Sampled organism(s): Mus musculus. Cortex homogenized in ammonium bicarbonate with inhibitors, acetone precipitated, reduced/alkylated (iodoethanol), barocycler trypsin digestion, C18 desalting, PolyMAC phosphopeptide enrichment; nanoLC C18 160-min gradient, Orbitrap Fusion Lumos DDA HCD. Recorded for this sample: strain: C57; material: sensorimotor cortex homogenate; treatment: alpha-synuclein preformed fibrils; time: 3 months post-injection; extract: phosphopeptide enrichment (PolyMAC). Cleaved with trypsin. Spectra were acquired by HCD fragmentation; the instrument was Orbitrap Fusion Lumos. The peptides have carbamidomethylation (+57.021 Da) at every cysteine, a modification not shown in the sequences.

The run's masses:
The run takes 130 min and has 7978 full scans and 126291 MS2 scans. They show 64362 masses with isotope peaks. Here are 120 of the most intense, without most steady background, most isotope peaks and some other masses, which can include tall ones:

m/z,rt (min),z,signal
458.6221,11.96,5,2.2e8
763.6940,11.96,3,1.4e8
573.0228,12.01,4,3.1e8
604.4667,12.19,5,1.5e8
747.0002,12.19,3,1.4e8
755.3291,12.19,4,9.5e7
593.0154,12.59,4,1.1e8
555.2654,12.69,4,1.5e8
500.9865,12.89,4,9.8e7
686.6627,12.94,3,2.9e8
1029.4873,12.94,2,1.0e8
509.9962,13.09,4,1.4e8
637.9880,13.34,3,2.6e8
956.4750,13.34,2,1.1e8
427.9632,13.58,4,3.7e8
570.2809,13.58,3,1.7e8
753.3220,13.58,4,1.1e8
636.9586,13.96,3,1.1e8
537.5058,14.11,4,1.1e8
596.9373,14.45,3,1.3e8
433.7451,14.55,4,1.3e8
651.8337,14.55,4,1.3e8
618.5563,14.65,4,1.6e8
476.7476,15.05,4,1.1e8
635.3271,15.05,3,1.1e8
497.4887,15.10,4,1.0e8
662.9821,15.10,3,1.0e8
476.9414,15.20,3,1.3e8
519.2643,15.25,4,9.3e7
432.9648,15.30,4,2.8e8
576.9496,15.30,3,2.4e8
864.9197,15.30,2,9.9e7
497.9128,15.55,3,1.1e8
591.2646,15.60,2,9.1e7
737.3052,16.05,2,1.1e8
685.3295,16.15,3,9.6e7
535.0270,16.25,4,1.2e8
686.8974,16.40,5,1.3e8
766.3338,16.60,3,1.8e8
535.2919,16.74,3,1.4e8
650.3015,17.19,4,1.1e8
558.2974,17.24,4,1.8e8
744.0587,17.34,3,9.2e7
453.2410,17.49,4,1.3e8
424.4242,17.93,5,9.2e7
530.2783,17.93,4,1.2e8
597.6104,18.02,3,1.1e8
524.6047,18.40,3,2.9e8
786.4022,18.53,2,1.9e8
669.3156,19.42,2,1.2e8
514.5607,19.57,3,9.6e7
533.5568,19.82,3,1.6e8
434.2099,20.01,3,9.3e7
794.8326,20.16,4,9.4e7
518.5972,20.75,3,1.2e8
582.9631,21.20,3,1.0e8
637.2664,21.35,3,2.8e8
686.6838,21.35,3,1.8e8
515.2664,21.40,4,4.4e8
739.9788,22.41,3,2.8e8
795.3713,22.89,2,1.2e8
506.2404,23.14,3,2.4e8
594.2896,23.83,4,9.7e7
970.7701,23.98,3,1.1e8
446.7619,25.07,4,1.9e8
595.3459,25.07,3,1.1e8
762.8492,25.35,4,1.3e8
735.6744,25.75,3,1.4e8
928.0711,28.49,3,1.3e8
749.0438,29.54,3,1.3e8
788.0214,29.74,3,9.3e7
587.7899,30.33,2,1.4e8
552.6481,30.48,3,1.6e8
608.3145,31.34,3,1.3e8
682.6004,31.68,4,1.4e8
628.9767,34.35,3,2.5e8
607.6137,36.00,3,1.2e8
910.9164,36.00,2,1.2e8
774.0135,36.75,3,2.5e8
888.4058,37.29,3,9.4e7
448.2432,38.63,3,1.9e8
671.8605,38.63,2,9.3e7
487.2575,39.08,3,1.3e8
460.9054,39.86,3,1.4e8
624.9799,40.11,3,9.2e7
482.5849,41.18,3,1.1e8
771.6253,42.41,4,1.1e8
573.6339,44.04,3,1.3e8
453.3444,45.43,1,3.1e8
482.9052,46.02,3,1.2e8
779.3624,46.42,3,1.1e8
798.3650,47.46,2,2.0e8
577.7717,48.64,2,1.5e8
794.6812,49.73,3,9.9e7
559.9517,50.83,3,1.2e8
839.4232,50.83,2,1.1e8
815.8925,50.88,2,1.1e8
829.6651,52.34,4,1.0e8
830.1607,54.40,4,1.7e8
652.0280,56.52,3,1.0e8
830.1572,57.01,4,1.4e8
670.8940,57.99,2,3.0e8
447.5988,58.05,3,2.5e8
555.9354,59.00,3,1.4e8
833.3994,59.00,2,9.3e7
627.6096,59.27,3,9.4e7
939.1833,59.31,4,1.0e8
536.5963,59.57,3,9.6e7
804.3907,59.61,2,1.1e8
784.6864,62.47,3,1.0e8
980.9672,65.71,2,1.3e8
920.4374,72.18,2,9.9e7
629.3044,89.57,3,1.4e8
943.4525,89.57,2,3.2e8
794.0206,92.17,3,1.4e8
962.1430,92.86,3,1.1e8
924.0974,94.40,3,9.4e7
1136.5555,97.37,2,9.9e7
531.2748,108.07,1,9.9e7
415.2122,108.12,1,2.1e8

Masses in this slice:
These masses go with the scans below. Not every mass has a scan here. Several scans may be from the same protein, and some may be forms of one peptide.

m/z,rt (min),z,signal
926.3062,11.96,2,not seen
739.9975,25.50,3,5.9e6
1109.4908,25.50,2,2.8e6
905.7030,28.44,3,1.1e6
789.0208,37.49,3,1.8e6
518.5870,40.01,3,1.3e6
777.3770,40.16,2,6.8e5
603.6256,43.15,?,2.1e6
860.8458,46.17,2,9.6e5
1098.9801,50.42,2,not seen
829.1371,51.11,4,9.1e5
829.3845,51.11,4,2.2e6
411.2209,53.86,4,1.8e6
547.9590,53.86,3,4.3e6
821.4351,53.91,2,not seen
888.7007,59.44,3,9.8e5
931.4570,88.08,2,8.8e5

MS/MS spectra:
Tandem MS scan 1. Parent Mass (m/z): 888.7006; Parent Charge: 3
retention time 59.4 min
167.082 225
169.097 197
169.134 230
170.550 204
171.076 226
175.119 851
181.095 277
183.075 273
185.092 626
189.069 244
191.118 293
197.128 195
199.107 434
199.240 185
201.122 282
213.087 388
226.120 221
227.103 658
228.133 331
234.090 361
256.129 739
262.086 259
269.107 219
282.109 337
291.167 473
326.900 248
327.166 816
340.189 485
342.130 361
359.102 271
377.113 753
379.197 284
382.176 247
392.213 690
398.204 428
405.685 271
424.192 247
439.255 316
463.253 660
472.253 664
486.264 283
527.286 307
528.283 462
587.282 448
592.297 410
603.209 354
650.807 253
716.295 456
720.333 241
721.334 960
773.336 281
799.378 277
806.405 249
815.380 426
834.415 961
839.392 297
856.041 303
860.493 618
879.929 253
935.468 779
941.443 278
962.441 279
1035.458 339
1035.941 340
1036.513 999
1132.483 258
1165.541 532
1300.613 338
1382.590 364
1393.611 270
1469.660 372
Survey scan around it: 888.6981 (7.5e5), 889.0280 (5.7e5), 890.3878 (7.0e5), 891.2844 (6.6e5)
Best candidate: CTDPELVS[Phospho]PDSGCETTLEEATGSK isolated at M+1, probability 0.95
Peak assignments:
a2: 234.09
b2: 262.09
y3: 291.17
int(PEL): 340.19
int(DPE): 342.13
b3-H2O: 359.10
b3: 377.11
y4: 392.21
int(PELV): 439.26
y5: 463.25
y6: 592.30
b5: 603.21
b6: 716.30
y7: 721.33
y8: 834.42
y9: 935.47
y10: 1036.51
y11: 1165.54
y13: 1382.59
y14: 1469.66

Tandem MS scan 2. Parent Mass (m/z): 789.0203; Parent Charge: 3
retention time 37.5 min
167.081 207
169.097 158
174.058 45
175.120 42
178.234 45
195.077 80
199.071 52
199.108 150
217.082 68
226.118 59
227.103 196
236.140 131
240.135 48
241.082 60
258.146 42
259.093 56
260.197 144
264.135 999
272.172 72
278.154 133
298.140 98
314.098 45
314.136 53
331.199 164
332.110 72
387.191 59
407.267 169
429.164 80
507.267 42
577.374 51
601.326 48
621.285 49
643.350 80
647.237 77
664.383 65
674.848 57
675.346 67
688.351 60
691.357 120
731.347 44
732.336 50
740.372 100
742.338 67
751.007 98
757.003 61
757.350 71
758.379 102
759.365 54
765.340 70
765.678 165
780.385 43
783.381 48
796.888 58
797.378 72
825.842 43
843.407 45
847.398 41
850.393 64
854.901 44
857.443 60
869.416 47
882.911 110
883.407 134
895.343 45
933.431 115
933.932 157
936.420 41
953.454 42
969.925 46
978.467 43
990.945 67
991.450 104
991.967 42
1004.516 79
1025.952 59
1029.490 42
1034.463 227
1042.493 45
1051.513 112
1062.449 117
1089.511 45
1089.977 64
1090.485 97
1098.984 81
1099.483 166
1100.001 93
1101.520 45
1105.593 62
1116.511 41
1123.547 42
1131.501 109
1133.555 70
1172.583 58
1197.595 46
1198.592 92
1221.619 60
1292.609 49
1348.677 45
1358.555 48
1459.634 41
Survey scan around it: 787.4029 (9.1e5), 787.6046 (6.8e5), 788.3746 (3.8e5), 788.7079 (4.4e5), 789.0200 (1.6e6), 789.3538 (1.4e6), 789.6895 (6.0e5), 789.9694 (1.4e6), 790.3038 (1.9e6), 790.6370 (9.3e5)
Best candidate: APESDTGDEDQDQERDAVFLK, probability 0.99
Peak assignments:
b2: 169.10
y2: 260.20
b3: 298.14
y3: 407.27
y5: 577.37
y11++: 674.85
y11++ isotope: 675.35
y20+++: 765.34
y20+++ isotope: 765.68
y13++: 796.89
y15++: 882.91
y15++ isotope: 883.41
y16++: 933.43
y16++ isotope: 933.93
y17++: 990.95
y17++ isotope: 991.45
y18-NH3++: 1025.95
y18++: 1034.46
y19-H2O++: 1089.98
y19-H2O++ isotope: 1090.49
y19++: 1098.98
y19++ isotope: 1099.48
y9: 1105.59
y11: 1348.68

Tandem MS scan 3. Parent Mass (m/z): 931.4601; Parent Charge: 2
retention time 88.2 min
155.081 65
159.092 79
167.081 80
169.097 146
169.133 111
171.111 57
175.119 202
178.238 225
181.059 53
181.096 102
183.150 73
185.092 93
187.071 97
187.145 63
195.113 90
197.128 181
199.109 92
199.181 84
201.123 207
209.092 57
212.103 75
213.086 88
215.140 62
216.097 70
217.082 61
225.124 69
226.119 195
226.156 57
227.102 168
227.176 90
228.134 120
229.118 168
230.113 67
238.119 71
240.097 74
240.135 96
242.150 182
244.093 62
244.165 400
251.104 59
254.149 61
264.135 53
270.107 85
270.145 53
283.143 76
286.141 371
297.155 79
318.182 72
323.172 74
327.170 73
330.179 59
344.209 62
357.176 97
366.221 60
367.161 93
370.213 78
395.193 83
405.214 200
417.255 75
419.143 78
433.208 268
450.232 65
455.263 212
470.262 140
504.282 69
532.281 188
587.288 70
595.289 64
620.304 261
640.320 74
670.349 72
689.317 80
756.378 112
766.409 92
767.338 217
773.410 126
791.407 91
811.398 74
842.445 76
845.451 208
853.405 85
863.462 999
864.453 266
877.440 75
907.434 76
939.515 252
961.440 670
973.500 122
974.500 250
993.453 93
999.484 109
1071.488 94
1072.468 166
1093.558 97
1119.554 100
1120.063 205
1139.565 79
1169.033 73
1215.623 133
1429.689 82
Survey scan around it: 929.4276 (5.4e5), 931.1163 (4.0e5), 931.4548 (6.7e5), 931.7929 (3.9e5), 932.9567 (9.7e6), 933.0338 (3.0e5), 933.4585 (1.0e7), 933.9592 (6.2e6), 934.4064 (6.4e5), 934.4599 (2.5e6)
Best candidate: DLGFVQLQPPGDLAS[Phospho]PK, probability 0.99
Peak assignments:
a2: 201.12
y2-H2O: 226.16
b2: 229.12
y2: 244.17
int(PGD): 270.11
b3: 286.14
int(LGF): 318.18
int(QPP): 323.17
int(GDLA): 357.18
int(PPGD): 367.16
a4: 405.21
b4: 433.21
a5: 504.28
b5: 532.28
y5: 595.29
b7-NH3: 756.38
y8-H3PO4: 766.41
y7: 767.34
b7: 773.41
y9-H3PO4: 863.46
y9: 961.44
y10-H2O: 1071.49
y10-NH3: 1072.47
y13: 1429.69

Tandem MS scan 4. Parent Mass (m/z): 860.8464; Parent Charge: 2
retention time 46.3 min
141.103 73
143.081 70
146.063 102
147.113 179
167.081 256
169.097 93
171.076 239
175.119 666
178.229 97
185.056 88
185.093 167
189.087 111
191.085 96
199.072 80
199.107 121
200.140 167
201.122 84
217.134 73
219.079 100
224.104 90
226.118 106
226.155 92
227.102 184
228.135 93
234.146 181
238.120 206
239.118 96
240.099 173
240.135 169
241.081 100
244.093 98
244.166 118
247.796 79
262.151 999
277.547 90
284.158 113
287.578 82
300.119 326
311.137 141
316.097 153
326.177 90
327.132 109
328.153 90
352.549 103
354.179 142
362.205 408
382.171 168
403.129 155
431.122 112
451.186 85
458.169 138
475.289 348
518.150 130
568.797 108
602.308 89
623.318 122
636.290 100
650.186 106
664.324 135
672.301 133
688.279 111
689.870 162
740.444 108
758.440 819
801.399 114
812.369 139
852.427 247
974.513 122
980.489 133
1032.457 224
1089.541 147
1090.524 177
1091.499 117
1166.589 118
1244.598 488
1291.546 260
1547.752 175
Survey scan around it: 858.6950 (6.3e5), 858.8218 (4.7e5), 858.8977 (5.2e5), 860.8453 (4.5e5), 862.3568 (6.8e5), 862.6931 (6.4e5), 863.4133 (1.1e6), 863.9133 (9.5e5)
Best candidate: MSDS[Phospho]MDTDPSVLGASK, probability 0.90; alternatively MS[Phospho]DSMDTDPSVLGASK, probability 0.10
Same sequence; the site is what is uncertain.
Peak assignments, taking the likeliest candidate:
y1: 147.11
a2: 191.09
b2: 219.08
y2: 234.15
int(DPS): 300.12
b3-H2O: 316.10
y4: 362.21
b4-H3PO4: 403.13
y5: 475.29
y8-H2O: 740.44
y8: 758.44
y10: 974.51
y11: 1089.54

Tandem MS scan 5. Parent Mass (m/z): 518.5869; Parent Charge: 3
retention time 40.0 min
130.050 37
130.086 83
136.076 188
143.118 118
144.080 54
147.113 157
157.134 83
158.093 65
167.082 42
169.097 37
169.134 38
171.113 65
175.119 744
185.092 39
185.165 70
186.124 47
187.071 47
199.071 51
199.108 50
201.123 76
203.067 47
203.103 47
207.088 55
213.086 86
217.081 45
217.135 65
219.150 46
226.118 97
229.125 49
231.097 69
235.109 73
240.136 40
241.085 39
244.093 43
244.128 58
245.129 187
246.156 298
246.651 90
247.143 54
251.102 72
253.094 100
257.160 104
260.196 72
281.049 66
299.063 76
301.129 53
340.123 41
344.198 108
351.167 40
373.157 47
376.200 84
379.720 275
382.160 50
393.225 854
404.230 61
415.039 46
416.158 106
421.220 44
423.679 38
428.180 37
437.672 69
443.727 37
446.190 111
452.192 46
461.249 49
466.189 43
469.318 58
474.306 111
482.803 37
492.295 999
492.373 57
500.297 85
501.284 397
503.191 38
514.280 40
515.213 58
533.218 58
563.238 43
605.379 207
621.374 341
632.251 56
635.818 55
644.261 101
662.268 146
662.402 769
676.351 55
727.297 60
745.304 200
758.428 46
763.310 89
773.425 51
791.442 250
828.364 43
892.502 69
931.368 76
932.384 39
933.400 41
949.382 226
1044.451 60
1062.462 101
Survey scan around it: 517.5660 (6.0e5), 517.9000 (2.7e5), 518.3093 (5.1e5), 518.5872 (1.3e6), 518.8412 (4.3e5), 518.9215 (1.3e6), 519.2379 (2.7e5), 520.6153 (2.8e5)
Best candidate: DKSDSETEGLVFAR, probability 0.99
Peak assignments:
int(GL-CO): 143.12
y1-NH3: 158.09
int(GL): 171.11
y1: 175.12
int(EG): 187.07
int(SE-H2O): 199.07
int(SD): 203.07
int(ET-CO): 203.10
int(ET-H2O): 213.09
int(SE): 217.08
int(VF-CO): 219.15
b2-H2O: 226.12
int(ET): 231.10
b2: 244.13
y2: 246.16
y4++: 246.65
int(VF): 247.14
b7-H2O++: 373.16
y3-NH3: 376.20
b7++: 382.16
y3: 393.23
b4-H2O: 428.18
b8-H2O++: 437.67
b4: 446.19
b9-H2O++: 466.19
y4: 492.30
b5-H2O: 515.21
b5: 533.22
y5: 605.38
b6-H2O: 644.26
b6: 662.27
y6: 662.40
b7-H2O: 745.30
b7: 763.31
y7-H2O: 773.43
y7: 791.44
y8: 892.50
b9-H2O: 931.37
b9: 949.38
b10-H2O: 1044.45
b10: 1062.46

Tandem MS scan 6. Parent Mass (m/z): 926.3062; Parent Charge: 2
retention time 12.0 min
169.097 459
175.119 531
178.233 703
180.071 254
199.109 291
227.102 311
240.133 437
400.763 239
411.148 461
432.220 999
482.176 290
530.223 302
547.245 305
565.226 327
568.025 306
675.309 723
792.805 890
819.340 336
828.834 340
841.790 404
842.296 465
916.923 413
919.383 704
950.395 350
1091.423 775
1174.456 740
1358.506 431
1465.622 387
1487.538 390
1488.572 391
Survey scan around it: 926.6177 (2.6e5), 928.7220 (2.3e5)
Best candidate: APES[Phospho]DT[Phospho]GDEDQDQER, probability 0.99
Peak assignments:
b2: 169.10
y1: 175.12
int(PE-CO): 199.11
int(PE): 227.10
y3: 432.22
y4-NH3: 530.22
y4: 547.25
y5: 675.31
y14-H3PO4++: 841.79
y14-H3PO4++ isotope: 842.30
y7: 919.38
y9: 1091.42
y10-H3PO4: 1174.46

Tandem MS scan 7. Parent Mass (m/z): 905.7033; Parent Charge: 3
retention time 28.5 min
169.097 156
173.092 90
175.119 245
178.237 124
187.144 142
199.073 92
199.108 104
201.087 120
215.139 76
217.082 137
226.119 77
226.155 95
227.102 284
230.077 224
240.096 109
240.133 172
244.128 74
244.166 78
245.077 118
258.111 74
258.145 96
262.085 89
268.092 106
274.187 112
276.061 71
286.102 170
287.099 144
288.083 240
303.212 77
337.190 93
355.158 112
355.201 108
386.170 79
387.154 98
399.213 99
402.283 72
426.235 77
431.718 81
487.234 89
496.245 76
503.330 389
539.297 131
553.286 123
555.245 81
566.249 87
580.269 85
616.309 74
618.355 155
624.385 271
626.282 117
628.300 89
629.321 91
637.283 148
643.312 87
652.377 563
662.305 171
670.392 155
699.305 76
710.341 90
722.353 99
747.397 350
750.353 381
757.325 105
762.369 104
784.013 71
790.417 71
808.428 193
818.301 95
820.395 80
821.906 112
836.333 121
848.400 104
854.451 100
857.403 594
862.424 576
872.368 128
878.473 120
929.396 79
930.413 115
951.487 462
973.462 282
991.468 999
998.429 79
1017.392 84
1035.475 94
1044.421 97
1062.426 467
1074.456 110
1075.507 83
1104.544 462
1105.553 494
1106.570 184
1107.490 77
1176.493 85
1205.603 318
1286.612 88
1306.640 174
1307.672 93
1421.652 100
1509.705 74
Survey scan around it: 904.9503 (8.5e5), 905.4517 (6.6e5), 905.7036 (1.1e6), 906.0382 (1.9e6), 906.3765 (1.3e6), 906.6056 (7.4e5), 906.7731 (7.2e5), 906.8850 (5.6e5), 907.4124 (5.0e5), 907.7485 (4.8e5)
Best candidate: unassigned

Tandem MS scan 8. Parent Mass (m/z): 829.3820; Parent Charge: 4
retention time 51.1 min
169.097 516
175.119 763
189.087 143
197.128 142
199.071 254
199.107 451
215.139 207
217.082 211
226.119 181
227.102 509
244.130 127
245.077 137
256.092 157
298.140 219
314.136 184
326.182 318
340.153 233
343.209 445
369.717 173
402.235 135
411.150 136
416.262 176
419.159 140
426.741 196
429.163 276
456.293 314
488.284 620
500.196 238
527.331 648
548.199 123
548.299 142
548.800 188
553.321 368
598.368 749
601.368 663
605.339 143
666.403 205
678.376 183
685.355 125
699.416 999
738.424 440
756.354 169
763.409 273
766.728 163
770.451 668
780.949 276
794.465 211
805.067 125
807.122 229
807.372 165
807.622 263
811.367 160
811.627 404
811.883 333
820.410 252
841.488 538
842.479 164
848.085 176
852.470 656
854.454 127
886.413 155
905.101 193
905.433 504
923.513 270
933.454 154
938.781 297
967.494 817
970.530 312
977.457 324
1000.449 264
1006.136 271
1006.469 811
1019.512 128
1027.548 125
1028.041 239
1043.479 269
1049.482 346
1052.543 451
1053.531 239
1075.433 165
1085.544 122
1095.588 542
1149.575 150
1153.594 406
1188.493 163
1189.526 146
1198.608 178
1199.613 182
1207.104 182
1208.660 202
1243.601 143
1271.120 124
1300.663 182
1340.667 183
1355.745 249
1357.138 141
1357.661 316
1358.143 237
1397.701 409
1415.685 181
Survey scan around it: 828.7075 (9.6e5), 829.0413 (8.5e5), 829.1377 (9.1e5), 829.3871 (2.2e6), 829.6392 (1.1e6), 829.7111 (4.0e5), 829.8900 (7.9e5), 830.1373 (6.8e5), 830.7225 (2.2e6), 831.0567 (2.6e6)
Against scan 2, the neutral mass is about 949.46 Da heavier. Shared peaks include scan 2's b2 and b3. Moved by the same mass, divided by the ion's charge: that scan's y11++ to 1149.58 (y19++ here), y15++ to 1357.66 (y23++ here).
Best candidate: APESDTGDEDQDQ[Deamidated]ERDAVFLKDNHLAIER, probability 0.65; alternatively APESDTGDEDQ[Deamidated]DQERDAVFLKDNHLAIER, probability 0.20
Same sequence; the site is what is uncertain.
Peak assignments, taking the likeliest candidate:
b2: 169.10
y1: 175.12
b3: 298.14
int(PES): 314.14
y6++: 369.72
y7++: 426.74
int(PESD): 429.16
y4: 488.28
b5: 500.20
y9++: 548.30
y9++ isotope: 548.80
y5: 601.37
y11++: 678.38
y6: 738.42
y19+++: 766.73
y20+++: 805.07
y28++++: 811.63
y28++++ isotope: 811.88
y21+++: 848.09
y7: 852.47
y22+++: 886.41
y23+++: 905.43
y8: 967.49
y25+++: 977.46
y26+++: 1006.47
y17-NH3++: 1019.51
y17++: 1028.04
y27+++: 1049.48
y18++: 1085.54
y9: 1095.59
y19++: 1149.58
y20++: 1207.10
y10: 1208.66
y11: 1355.75
y23++: 1357.66

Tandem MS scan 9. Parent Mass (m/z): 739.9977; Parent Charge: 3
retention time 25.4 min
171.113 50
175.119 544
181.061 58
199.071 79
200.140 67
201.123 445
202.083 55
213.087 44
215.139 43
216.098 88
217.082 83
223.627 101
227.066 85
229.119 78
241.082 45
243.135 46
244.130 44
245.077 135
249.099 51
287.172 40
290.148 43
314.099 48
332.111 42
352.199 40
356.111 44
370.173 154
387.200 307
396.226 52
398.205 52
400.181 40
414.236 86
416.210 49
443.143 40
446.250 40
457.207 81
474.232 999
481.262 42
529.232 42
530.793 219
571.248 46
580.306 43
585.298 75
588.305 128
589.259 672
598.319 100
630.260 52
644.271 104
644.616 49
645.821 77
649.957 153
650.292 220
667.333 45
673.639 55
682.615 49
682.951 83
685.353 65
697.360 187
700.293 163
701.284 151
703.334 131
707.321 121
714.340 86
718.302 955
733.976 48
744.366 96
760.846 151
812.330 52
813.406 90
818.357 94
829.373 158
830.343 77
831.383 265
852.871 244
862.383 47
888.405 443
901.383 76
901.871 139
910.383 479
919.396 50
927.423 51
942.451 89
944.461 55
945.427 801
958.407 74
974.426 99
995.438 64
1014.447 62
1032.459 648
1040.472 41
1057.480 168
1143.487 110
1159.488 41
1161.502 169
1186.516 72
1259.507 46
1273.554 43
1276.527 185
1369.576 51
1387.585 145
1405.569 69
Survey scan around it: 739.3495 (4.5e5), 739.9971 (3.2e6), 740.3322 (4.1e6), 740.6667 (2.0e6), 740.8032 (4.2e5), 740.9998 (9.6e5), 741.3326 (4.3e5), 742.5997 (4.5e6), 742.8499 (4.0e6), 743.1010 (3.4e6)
Best candidate: DLKGPSSQEDESGGLEDSPDR, probability 0.99
Peak assignments:
int(GL): 171.11
y1: 175.12
int(ES-H2O): 199.07
a2: 201.12
int(SGG): 202.08
int(PD): 213.09
int(LE-CO): 215.14
int(SQ): 216.10
int(ES): 217.08
int(ED-H2O): 227.07
b2: 229.12
int(LE): 243.14
int(ED): 245.08
y2: 290.15
int(DES-H2O): 314.10
int(DES): 332.11
y3-NH3: 370.17
y3: 387.20
b4-H2O: 396.23
b8-H2O++: 398.21
int(PSSQ): 400.18
b4: 414.24
y4-NH3: 457.21
y4: 474.23
y5-H2O: 571.25
b6-H2O: 580.31
y5: 589.26
b6: 598.32
y12-NH3++: 630.26
b7-H2O: 667.33
b7: 685.35
y6-H2O: 700.29
y6: 718.30
b8: 813.41
y7: 831.38
y8: 888.41
y9-H2O: 927.42
b9: 942.45
y9: 945.43
y19++: 995.44
y10-H2O: 1014.45
y10: 1032.46
b10: 1057.48
y11-H2O: 1143.49
y11: 1161.50
b11: 1186.52
y12-NH3: 1259.51
b12: 1273.55
y12: 1276.53
b14-H2O: 1369.58
b14: 1387.59
y13: 1405.57

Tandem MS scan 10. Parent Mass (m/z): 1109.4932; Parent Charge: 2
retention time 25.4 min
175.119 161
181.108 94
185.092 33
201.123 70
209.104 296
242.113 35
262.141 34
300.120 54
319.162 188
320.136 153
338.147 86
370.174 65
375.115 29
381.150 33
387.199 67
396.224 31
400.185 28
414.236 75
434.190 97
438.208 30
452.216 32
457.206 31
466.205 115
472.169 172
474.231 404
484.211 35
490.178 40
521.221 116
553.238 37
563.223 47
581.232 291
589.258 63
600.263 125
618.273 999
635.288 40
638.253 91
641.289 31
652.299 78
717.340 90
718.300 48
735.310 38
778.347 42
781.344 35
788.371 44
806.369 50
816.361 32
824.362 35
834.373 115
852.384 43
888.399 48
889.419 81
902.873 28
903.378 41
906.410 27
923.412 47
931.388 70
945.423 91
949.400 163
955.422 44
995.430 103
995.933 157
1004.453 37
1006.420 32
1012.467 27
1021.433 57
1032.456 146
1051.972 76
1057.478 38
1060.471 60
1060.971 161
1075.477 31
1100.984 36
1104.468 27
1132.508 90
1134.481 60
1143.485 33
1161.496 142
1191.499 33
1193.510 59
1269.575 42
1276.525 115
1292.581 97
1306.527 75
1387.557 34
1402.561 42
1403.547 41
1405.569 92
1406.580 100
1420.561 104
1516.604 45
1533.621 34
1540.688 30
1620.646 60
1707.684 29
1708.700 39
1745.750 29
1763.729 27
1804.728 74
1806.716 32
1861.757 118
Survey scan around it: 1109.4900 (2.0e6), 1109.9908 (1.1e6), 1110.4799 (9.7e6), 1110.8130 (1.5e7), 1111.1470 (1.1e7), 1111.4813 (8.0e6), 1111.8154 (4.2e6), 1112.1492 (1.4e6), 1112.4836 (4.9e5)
The same neutral mass as scan 9, at another charge and at about the same time. Shared peaks include scan 9's y6, y8, y9, y10, y11, y12, y13 and y19++.
Best candidate: DLKGPSSQEDESGGLEDSPDR, probability 0.99
Peak assignments:
y1: 175.12
a2: 201.12
int(GPS): 242.11
int(DSP): 300.12
y3-NH3: 370.17
y3: 387.20
b4-H2O: 396.22
b4: 414.24
y4-NH3: 457.21
y4: 474.23
y5: 589.26
y6: 718.30
b16-H2O++: 806.37
y8: 888.40
y17++: 902.87
y17++ isotope: 903.38
y18++: 931.39
y9: 945.42
y19++: 995.43
y19++ isotope: 995.93
y10: 1032.46
y20++: 1051.97
b10: 1057.48
parent-NH3++: 1100.98
y11-H2O: 1143.49
y11: 1161.50
y12: 1276.53
y13-H2O: 1387.56
y13: 1405.57
y13 isotope: 1406.58
y14-NH3: 1516.60
y14: 1533.62
y15: 1620.65
y16: 1707.68
y16 isotope: 1708.70
y17: 1804.73
y18: 1861.76

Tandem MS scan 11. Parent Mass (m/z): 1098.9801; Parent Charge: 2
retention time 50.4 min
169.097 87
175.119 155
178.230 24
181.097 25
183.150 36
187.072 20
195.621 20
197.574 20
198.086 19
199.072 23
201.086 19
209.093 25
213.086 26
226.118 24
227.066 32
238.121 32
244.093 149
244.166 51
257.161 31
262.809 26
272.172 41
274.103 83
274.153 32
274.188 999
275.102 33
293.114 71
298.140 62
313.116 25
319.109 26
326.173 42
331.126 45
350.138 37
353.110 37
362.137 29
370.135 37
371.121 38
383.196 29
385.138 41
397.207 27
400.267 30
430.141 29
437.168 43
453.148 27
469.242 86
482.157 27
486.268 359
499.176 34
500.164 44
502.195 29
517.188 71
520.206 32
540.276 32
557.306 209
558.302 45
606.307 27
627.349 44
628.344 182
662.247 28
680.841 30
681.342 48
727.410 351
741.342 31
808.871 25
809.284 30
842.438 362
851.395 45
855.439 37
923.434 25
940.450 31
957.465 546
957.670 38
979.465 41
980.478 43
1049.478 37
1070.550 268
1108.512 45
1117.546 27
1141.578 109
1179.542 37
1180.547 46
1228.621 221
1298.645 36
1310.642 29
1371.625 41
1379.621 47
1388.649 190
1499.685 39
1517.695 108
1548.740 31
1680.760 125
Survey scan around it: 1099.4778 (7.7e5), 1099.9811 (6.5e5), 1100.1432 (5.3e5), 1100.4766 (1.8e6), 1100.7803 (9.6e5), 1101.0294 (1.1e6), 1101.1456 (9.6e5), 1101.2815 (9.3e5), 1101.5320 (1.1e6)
Best candidate: DQSGEYECSALN[Deamidated]DVAAPDVR, probability 0.99
Peak assignments:
int(AP): 169.10
y1: 175.12
int(GE): 187.07
int(PD): 213.09
b2-NH3: 227.07
b2: 244.09
y2-NH3: 257.16
int(SGE): 274.10
y2: 274.19
int(EY-H2O): 275.10
int(EY): 293.11
b3-H2O: 313.12
int(CSA): 319.11
b3: 331.13
int(GEY): 350.14
b4-H2O: 370.14
b4-NH3: 371.12
int(APDV): 383.20
int(SGEY): 437.17
int(YEC): 453.15
y4-NH3: 469.24
y4: 486.27
b5-H2O: 499.18
b5-NH3: 500.16
b5: 517.19
y5-NH3: 540.28
y5: 557.31
y12-NH3++: 606.31
y6: 628.34
b6-H2O: 662.25
y7: 727.41
y8: 842.44
y9-NH3: 940.45
y9: 957.47
y10: 1070.55
y11: 1141.58
y12: 1228.62
y13-NH3: 1371.63
y13: 1388.65
y14-H2O: 1499.69
y14: 1517.70
y15: 1680.76

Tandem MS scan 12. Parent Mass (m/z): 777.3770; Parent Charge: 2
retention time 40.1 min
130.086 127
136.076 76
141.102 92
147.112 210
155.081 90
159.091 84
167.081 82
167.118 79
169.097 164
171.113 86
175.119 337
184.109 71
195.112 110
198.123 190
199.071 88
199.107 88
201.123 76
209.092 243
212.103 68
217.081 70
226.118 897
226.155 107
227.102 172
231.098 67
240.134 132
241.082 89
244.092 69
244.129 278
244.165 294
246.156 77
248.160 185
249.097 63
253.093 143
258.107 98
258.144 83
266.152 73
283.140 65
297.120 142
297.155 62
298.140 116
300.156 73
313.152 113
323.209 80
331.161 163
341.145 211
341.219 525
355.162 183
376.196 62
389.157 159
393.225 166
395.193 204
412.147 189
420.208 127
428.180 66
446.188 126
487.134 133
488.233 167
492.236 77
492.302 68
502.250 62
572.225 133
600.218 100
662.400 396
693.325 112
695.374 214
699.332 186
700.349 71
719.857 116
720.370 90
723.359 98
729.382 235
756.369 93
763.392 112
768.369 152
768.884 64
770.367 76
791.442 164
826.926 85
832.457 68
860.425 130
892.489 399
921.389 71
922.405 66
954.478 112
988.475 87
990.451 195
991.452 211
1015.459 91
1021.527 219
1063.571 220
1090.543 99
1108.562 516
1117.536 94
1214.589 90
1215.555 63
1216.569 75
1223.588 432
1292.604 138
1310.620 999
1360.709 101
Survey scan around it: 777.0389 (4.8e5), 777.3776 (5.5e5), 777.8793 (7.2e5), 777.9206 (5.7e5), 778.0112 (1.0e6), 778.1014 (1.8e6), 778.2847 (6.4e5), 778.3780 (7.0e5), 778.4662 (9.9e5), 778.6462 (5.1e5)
Same neutral mass as scan 5, in a different charge state and at about the same time. Shared peaks include that scan's b2, b4, y1, y2, y3, y6, y7 and y8.
Best candidate: DKSDSETEGLVFAR, probability 0.99
Peak assignments:
y1: 175.12
b2-H2O: 226.12
b2-NH3: 227.10
b2: 244.13
y2: 246.16
int(EGL): 300.16
b3-H2O: 313.15
b3: 331.16
y3-NH3: 376.20
y3: 393.23
b4-H2O: 428.18
b4: 446.19
y6: 662.40
y13++: 719.86
parent-H2O++: 768.37
y7: 791.44
y8: 892.49
y9: 1021.53
y10-H2O: 1090.54
y10: 1108.56
y11: 1223.59
y12-H2O: 1292.60
y12: 1310.62

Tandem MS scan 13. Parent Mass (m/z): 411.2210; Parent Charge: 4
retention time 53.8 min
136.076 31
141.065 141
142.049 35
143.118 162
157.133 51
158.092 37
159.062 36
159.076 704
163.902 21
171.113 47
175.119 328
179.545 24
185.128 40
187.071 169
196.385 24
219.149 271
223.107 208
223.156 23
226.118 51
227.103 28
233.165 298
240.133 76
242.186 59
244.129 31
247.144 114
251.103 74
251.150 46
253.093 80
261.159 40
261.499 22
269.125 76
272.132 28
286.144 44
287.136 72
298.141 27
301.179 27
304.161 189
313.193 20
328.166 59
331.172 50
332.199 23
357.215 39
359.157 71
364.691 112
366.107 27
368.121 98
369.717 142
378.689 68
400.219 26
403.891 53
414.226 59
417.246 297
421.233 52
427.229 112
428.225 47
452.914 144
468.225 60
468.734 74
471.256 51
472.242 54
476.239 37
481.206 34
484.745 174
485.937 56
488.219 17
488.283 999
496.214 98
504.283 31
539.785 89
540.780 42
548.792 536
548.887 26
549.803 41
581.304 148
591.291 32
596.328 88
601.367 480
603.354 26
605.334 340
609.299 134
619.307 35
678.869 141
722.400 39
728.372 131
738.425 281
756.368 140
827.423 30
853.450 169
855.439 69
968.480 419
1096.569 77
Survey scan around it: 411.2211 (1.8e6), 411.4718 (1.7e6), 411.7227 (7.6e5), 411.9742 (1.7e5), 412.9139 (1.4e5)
Best candidate: DAVFLKDN[Deamidated]HLAIER, probability 0.99
Peak assignments:
int(AV-CO): 143.12
int(LA-CO): 157.13
y1-NH3: 158.09
a2: 159.08
int(AV): 171.11
y1: 175.12
int(LA): 185.13
b2: 187.07
int(VF-CO): 219.15
int(HL-CO): 223.16
int(FL-CO): 233.17
int(LK): 242.19
int(KD): 244.13
int(VF): 247.14
int(HL): 251.15
int(N[Deamidated]H): 253.09
int(FL): 261.16
y2-NH3: 287.14
y2: 304.16
int(LKD): 357.22
int(KDN[Deamidated]): 359.16
int(DN[Deamidated]H): 368.12
y6++: 369.72
y3-NH3: 400.22
y10+++: 403.89
y3: 417.25
y7++: 427.23
y11+++: 452.91
y4-NH3: 471.26
int(LKDN[Deamidated]): 472.24
int(DN[Deamidated]HL): 481.21
y8++: 484.75
y12+++: 485.94
y4: 488.28
int(KDN[Deamidated]H): 496.21
int(FLKD): 504.28
y9-H2O++: 539.79
y9++: 548.79
y10-H2O++: 596.33
y5: 601.37
y10++: 605.33
y11++: 678.87
y6: 738.43
y7: 853.45
y8: 968.48
y9: 1096.57

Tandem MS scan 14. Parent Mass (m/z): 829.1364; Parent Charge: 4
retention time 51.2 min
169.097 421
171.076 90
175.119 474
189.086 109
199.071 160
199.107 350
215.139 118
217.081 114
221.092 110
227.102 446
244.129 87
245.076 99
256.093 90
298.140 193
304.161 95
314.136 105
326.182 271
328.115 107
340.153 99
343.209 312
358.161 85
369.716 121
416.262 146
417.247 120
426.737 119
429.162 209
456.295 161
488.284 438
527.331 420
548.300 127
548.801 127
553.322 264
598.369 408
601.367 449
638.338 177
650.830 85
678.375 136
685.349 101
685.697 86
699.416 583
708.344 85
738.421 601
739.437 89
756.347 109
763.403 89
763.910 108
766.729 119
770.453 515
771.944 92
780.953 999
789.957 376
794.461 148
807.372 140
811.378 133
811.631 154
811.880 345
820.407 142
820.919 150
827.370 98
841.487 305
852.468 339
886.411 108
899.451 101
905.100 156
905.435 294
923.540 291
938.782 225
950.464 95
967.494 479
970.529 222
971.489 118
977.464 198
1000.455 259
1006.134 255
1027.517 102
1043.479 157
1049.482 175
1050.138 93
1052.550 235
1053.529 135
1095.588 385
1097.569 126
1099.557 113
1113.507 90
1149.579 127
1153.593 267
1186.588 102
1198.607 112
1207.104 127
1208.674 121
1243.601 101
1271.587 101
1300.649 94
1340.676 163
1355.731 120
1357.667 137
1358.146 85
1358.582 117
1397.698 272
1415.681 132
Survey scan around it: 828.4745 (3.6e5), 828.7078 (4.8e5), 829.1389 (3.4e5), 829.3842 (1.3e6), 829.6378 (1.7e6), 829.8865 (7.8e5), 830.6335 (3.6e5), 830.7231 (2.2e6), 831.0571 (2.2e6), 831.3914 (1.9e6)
Against scan 2, the neutral mass is about 948.48 Da heavier. Shared peaks include scan 2's b2 and b3. Shifted by that mass: that scan's y2 to 1208.67 (y10 here), y3 to 1355.73 (y11 here).
Best candidate: APESDTGDEDQDQERDAVFLKDNHLAIER, probability 0.99
Peak assignments:
b2: 169.10
y1: 175.12
b3: 298.14
y2: 304.16
int(PES): 314.14
y6++: 369.72
y3: 417.25
y7++: 426.74
int(PESD): 429.16
y4: 488.28
y9++: 548.30
y9++ isotope: 548.80
y5: 601.37
y11++: 678.38
y6: 738.42
y28++++: 811.38
y28++++ isotope: 811.63
y28++++ 2nd isotope: 811.88
y7: 852.47
y23+++: 905.10
y23+++ isotope: 905.44
y24+++: 938.78
y8-NH3: 950.46
y8: 967.49
y26+++: 1006.13
y9: 1095.59
y10: 1208.67
y11: 1355.73

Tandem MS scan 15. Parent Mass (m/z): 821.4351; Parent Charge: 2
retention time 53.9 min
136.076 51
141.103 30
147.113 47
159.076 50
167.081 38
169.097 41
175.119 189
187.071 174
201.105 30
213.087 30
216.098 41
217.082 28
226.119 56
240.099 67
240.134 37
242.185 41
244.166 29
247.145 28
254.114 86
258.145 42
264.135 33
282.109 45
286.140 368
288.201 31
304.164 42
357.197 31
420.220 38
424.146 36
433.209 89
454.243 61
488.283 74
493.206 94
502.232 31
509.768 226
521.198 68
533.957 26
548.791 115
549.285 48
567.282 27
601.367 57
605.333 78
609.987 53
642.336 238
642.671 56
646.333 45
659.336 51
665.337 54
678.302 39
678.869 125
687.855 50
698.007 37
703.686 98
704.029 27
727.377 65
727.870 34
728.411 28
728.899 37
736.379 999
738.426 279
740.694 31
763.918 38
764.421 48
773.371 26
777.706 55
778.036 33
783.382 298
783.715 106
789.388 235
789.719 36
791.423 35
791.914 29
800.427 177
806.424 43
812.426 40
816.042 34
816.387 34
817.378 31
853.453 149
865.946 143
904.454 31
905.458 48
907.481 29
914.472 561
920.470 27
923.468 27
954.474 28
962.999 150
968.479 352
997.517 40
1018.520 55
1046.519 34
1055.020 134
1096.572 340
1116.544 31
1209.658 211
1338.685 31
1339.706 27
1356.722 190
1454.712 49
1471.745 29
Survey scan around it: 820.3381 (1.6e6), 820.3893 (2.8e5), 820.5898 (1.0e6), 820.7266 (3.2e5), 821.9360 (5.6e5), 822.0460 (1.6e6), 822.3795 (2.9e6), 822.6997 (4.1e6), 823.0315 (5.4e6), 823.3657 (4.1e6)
Same neutral mass as scan 13, at another charge and at about the same time. Recurring here: scan 13's y5, y6, y7, y8, y9, y9++, y10++ and y11++.
Best candidate: DAVFLKDN[Deamidated]HLAIER, probability 0.99
Peak assignments:
a2: 159.08
y1: 175.12
b2: 187.07
a3: 258.15
b3: 286.14
y2: 304.16
b4: 433.21
y4: 488.28
y9++: 548.79
y5: 601.37
y10++: 605.33
y11++: 678.87
y6: 738.43
y13++: 763.92
y13++ isotope: 764.42
parent-H2O++: 812.43
y7: 853.45
y8: 968.48
y9: 1096.57
y10: 1209.66
y11-NH3: 1339.71
y11: 1356.72

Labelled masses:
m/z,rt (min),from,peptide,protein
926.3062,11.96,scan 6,APES[Phospho]DT[Phospho]GDEDQDQER,Epb41l1
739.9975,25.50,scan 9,DLKGPSSQEDESGGLEDSPDR,Epb41l1
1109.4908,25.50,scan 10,DLKGPSSQEDESGGLEDSPDR,Epb41l1
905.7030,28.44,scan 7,unassigned,-
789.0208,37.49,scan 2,APESDTGDEDQDQERDAVFLK,Epb41l1
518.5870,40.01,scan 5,DKSDSETEGLVFAR,Epb41l1
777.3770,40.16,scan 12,DKSDSETEGLVFAR,Epb41l1
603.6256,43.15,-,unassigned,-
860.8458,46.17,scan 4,MSDS[Phospho]MDTDPSVLGASK (site uncertain),Rab3b
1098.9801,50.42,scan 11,DQSGEYECSALN[Deamidated]DVAAPDVR,Opcml
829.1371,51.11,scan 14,APESDTGDEDQDQERDAVFLKDNHLAIER,Epb41l1
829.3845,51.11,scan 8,APESDTGDEDQDQ[Deamidated]ERDAVFLKDNHLAIER (uncertain),"Epb41l1, if the peptide is right"
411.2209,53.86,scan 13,DAVFLKDN[Deamidated]HLAIER,Epb41l1
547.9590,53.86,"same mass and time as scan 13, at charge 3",DAVFLKDN[Deamidated]HLAIER,Epb41l1
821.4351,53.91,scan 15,DAVFLKDN[Deamidated]HLAIER,Epb41l1
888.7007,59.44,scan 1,CTDPELVS[Phospho]PDSGCETTLEEATGSK isolated at M+1,Epb41l1
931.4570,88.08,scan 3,DLGFVQLQPPGDLAS[Phospho]PK,Epb41l1

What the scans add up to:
- Scans 1, 2, 3, 5, 6, 9, 10, 12, 13, 14 and 15: 8 peptides of Erythrocyte membrane protein band 4.1 like 1 (Epb41l1, E9PV14). These scans cover residues 1132-1148, 1175-1198, 1252-1280 and 1323-1357 of its 1556 residues. Scan 8 may belong here too.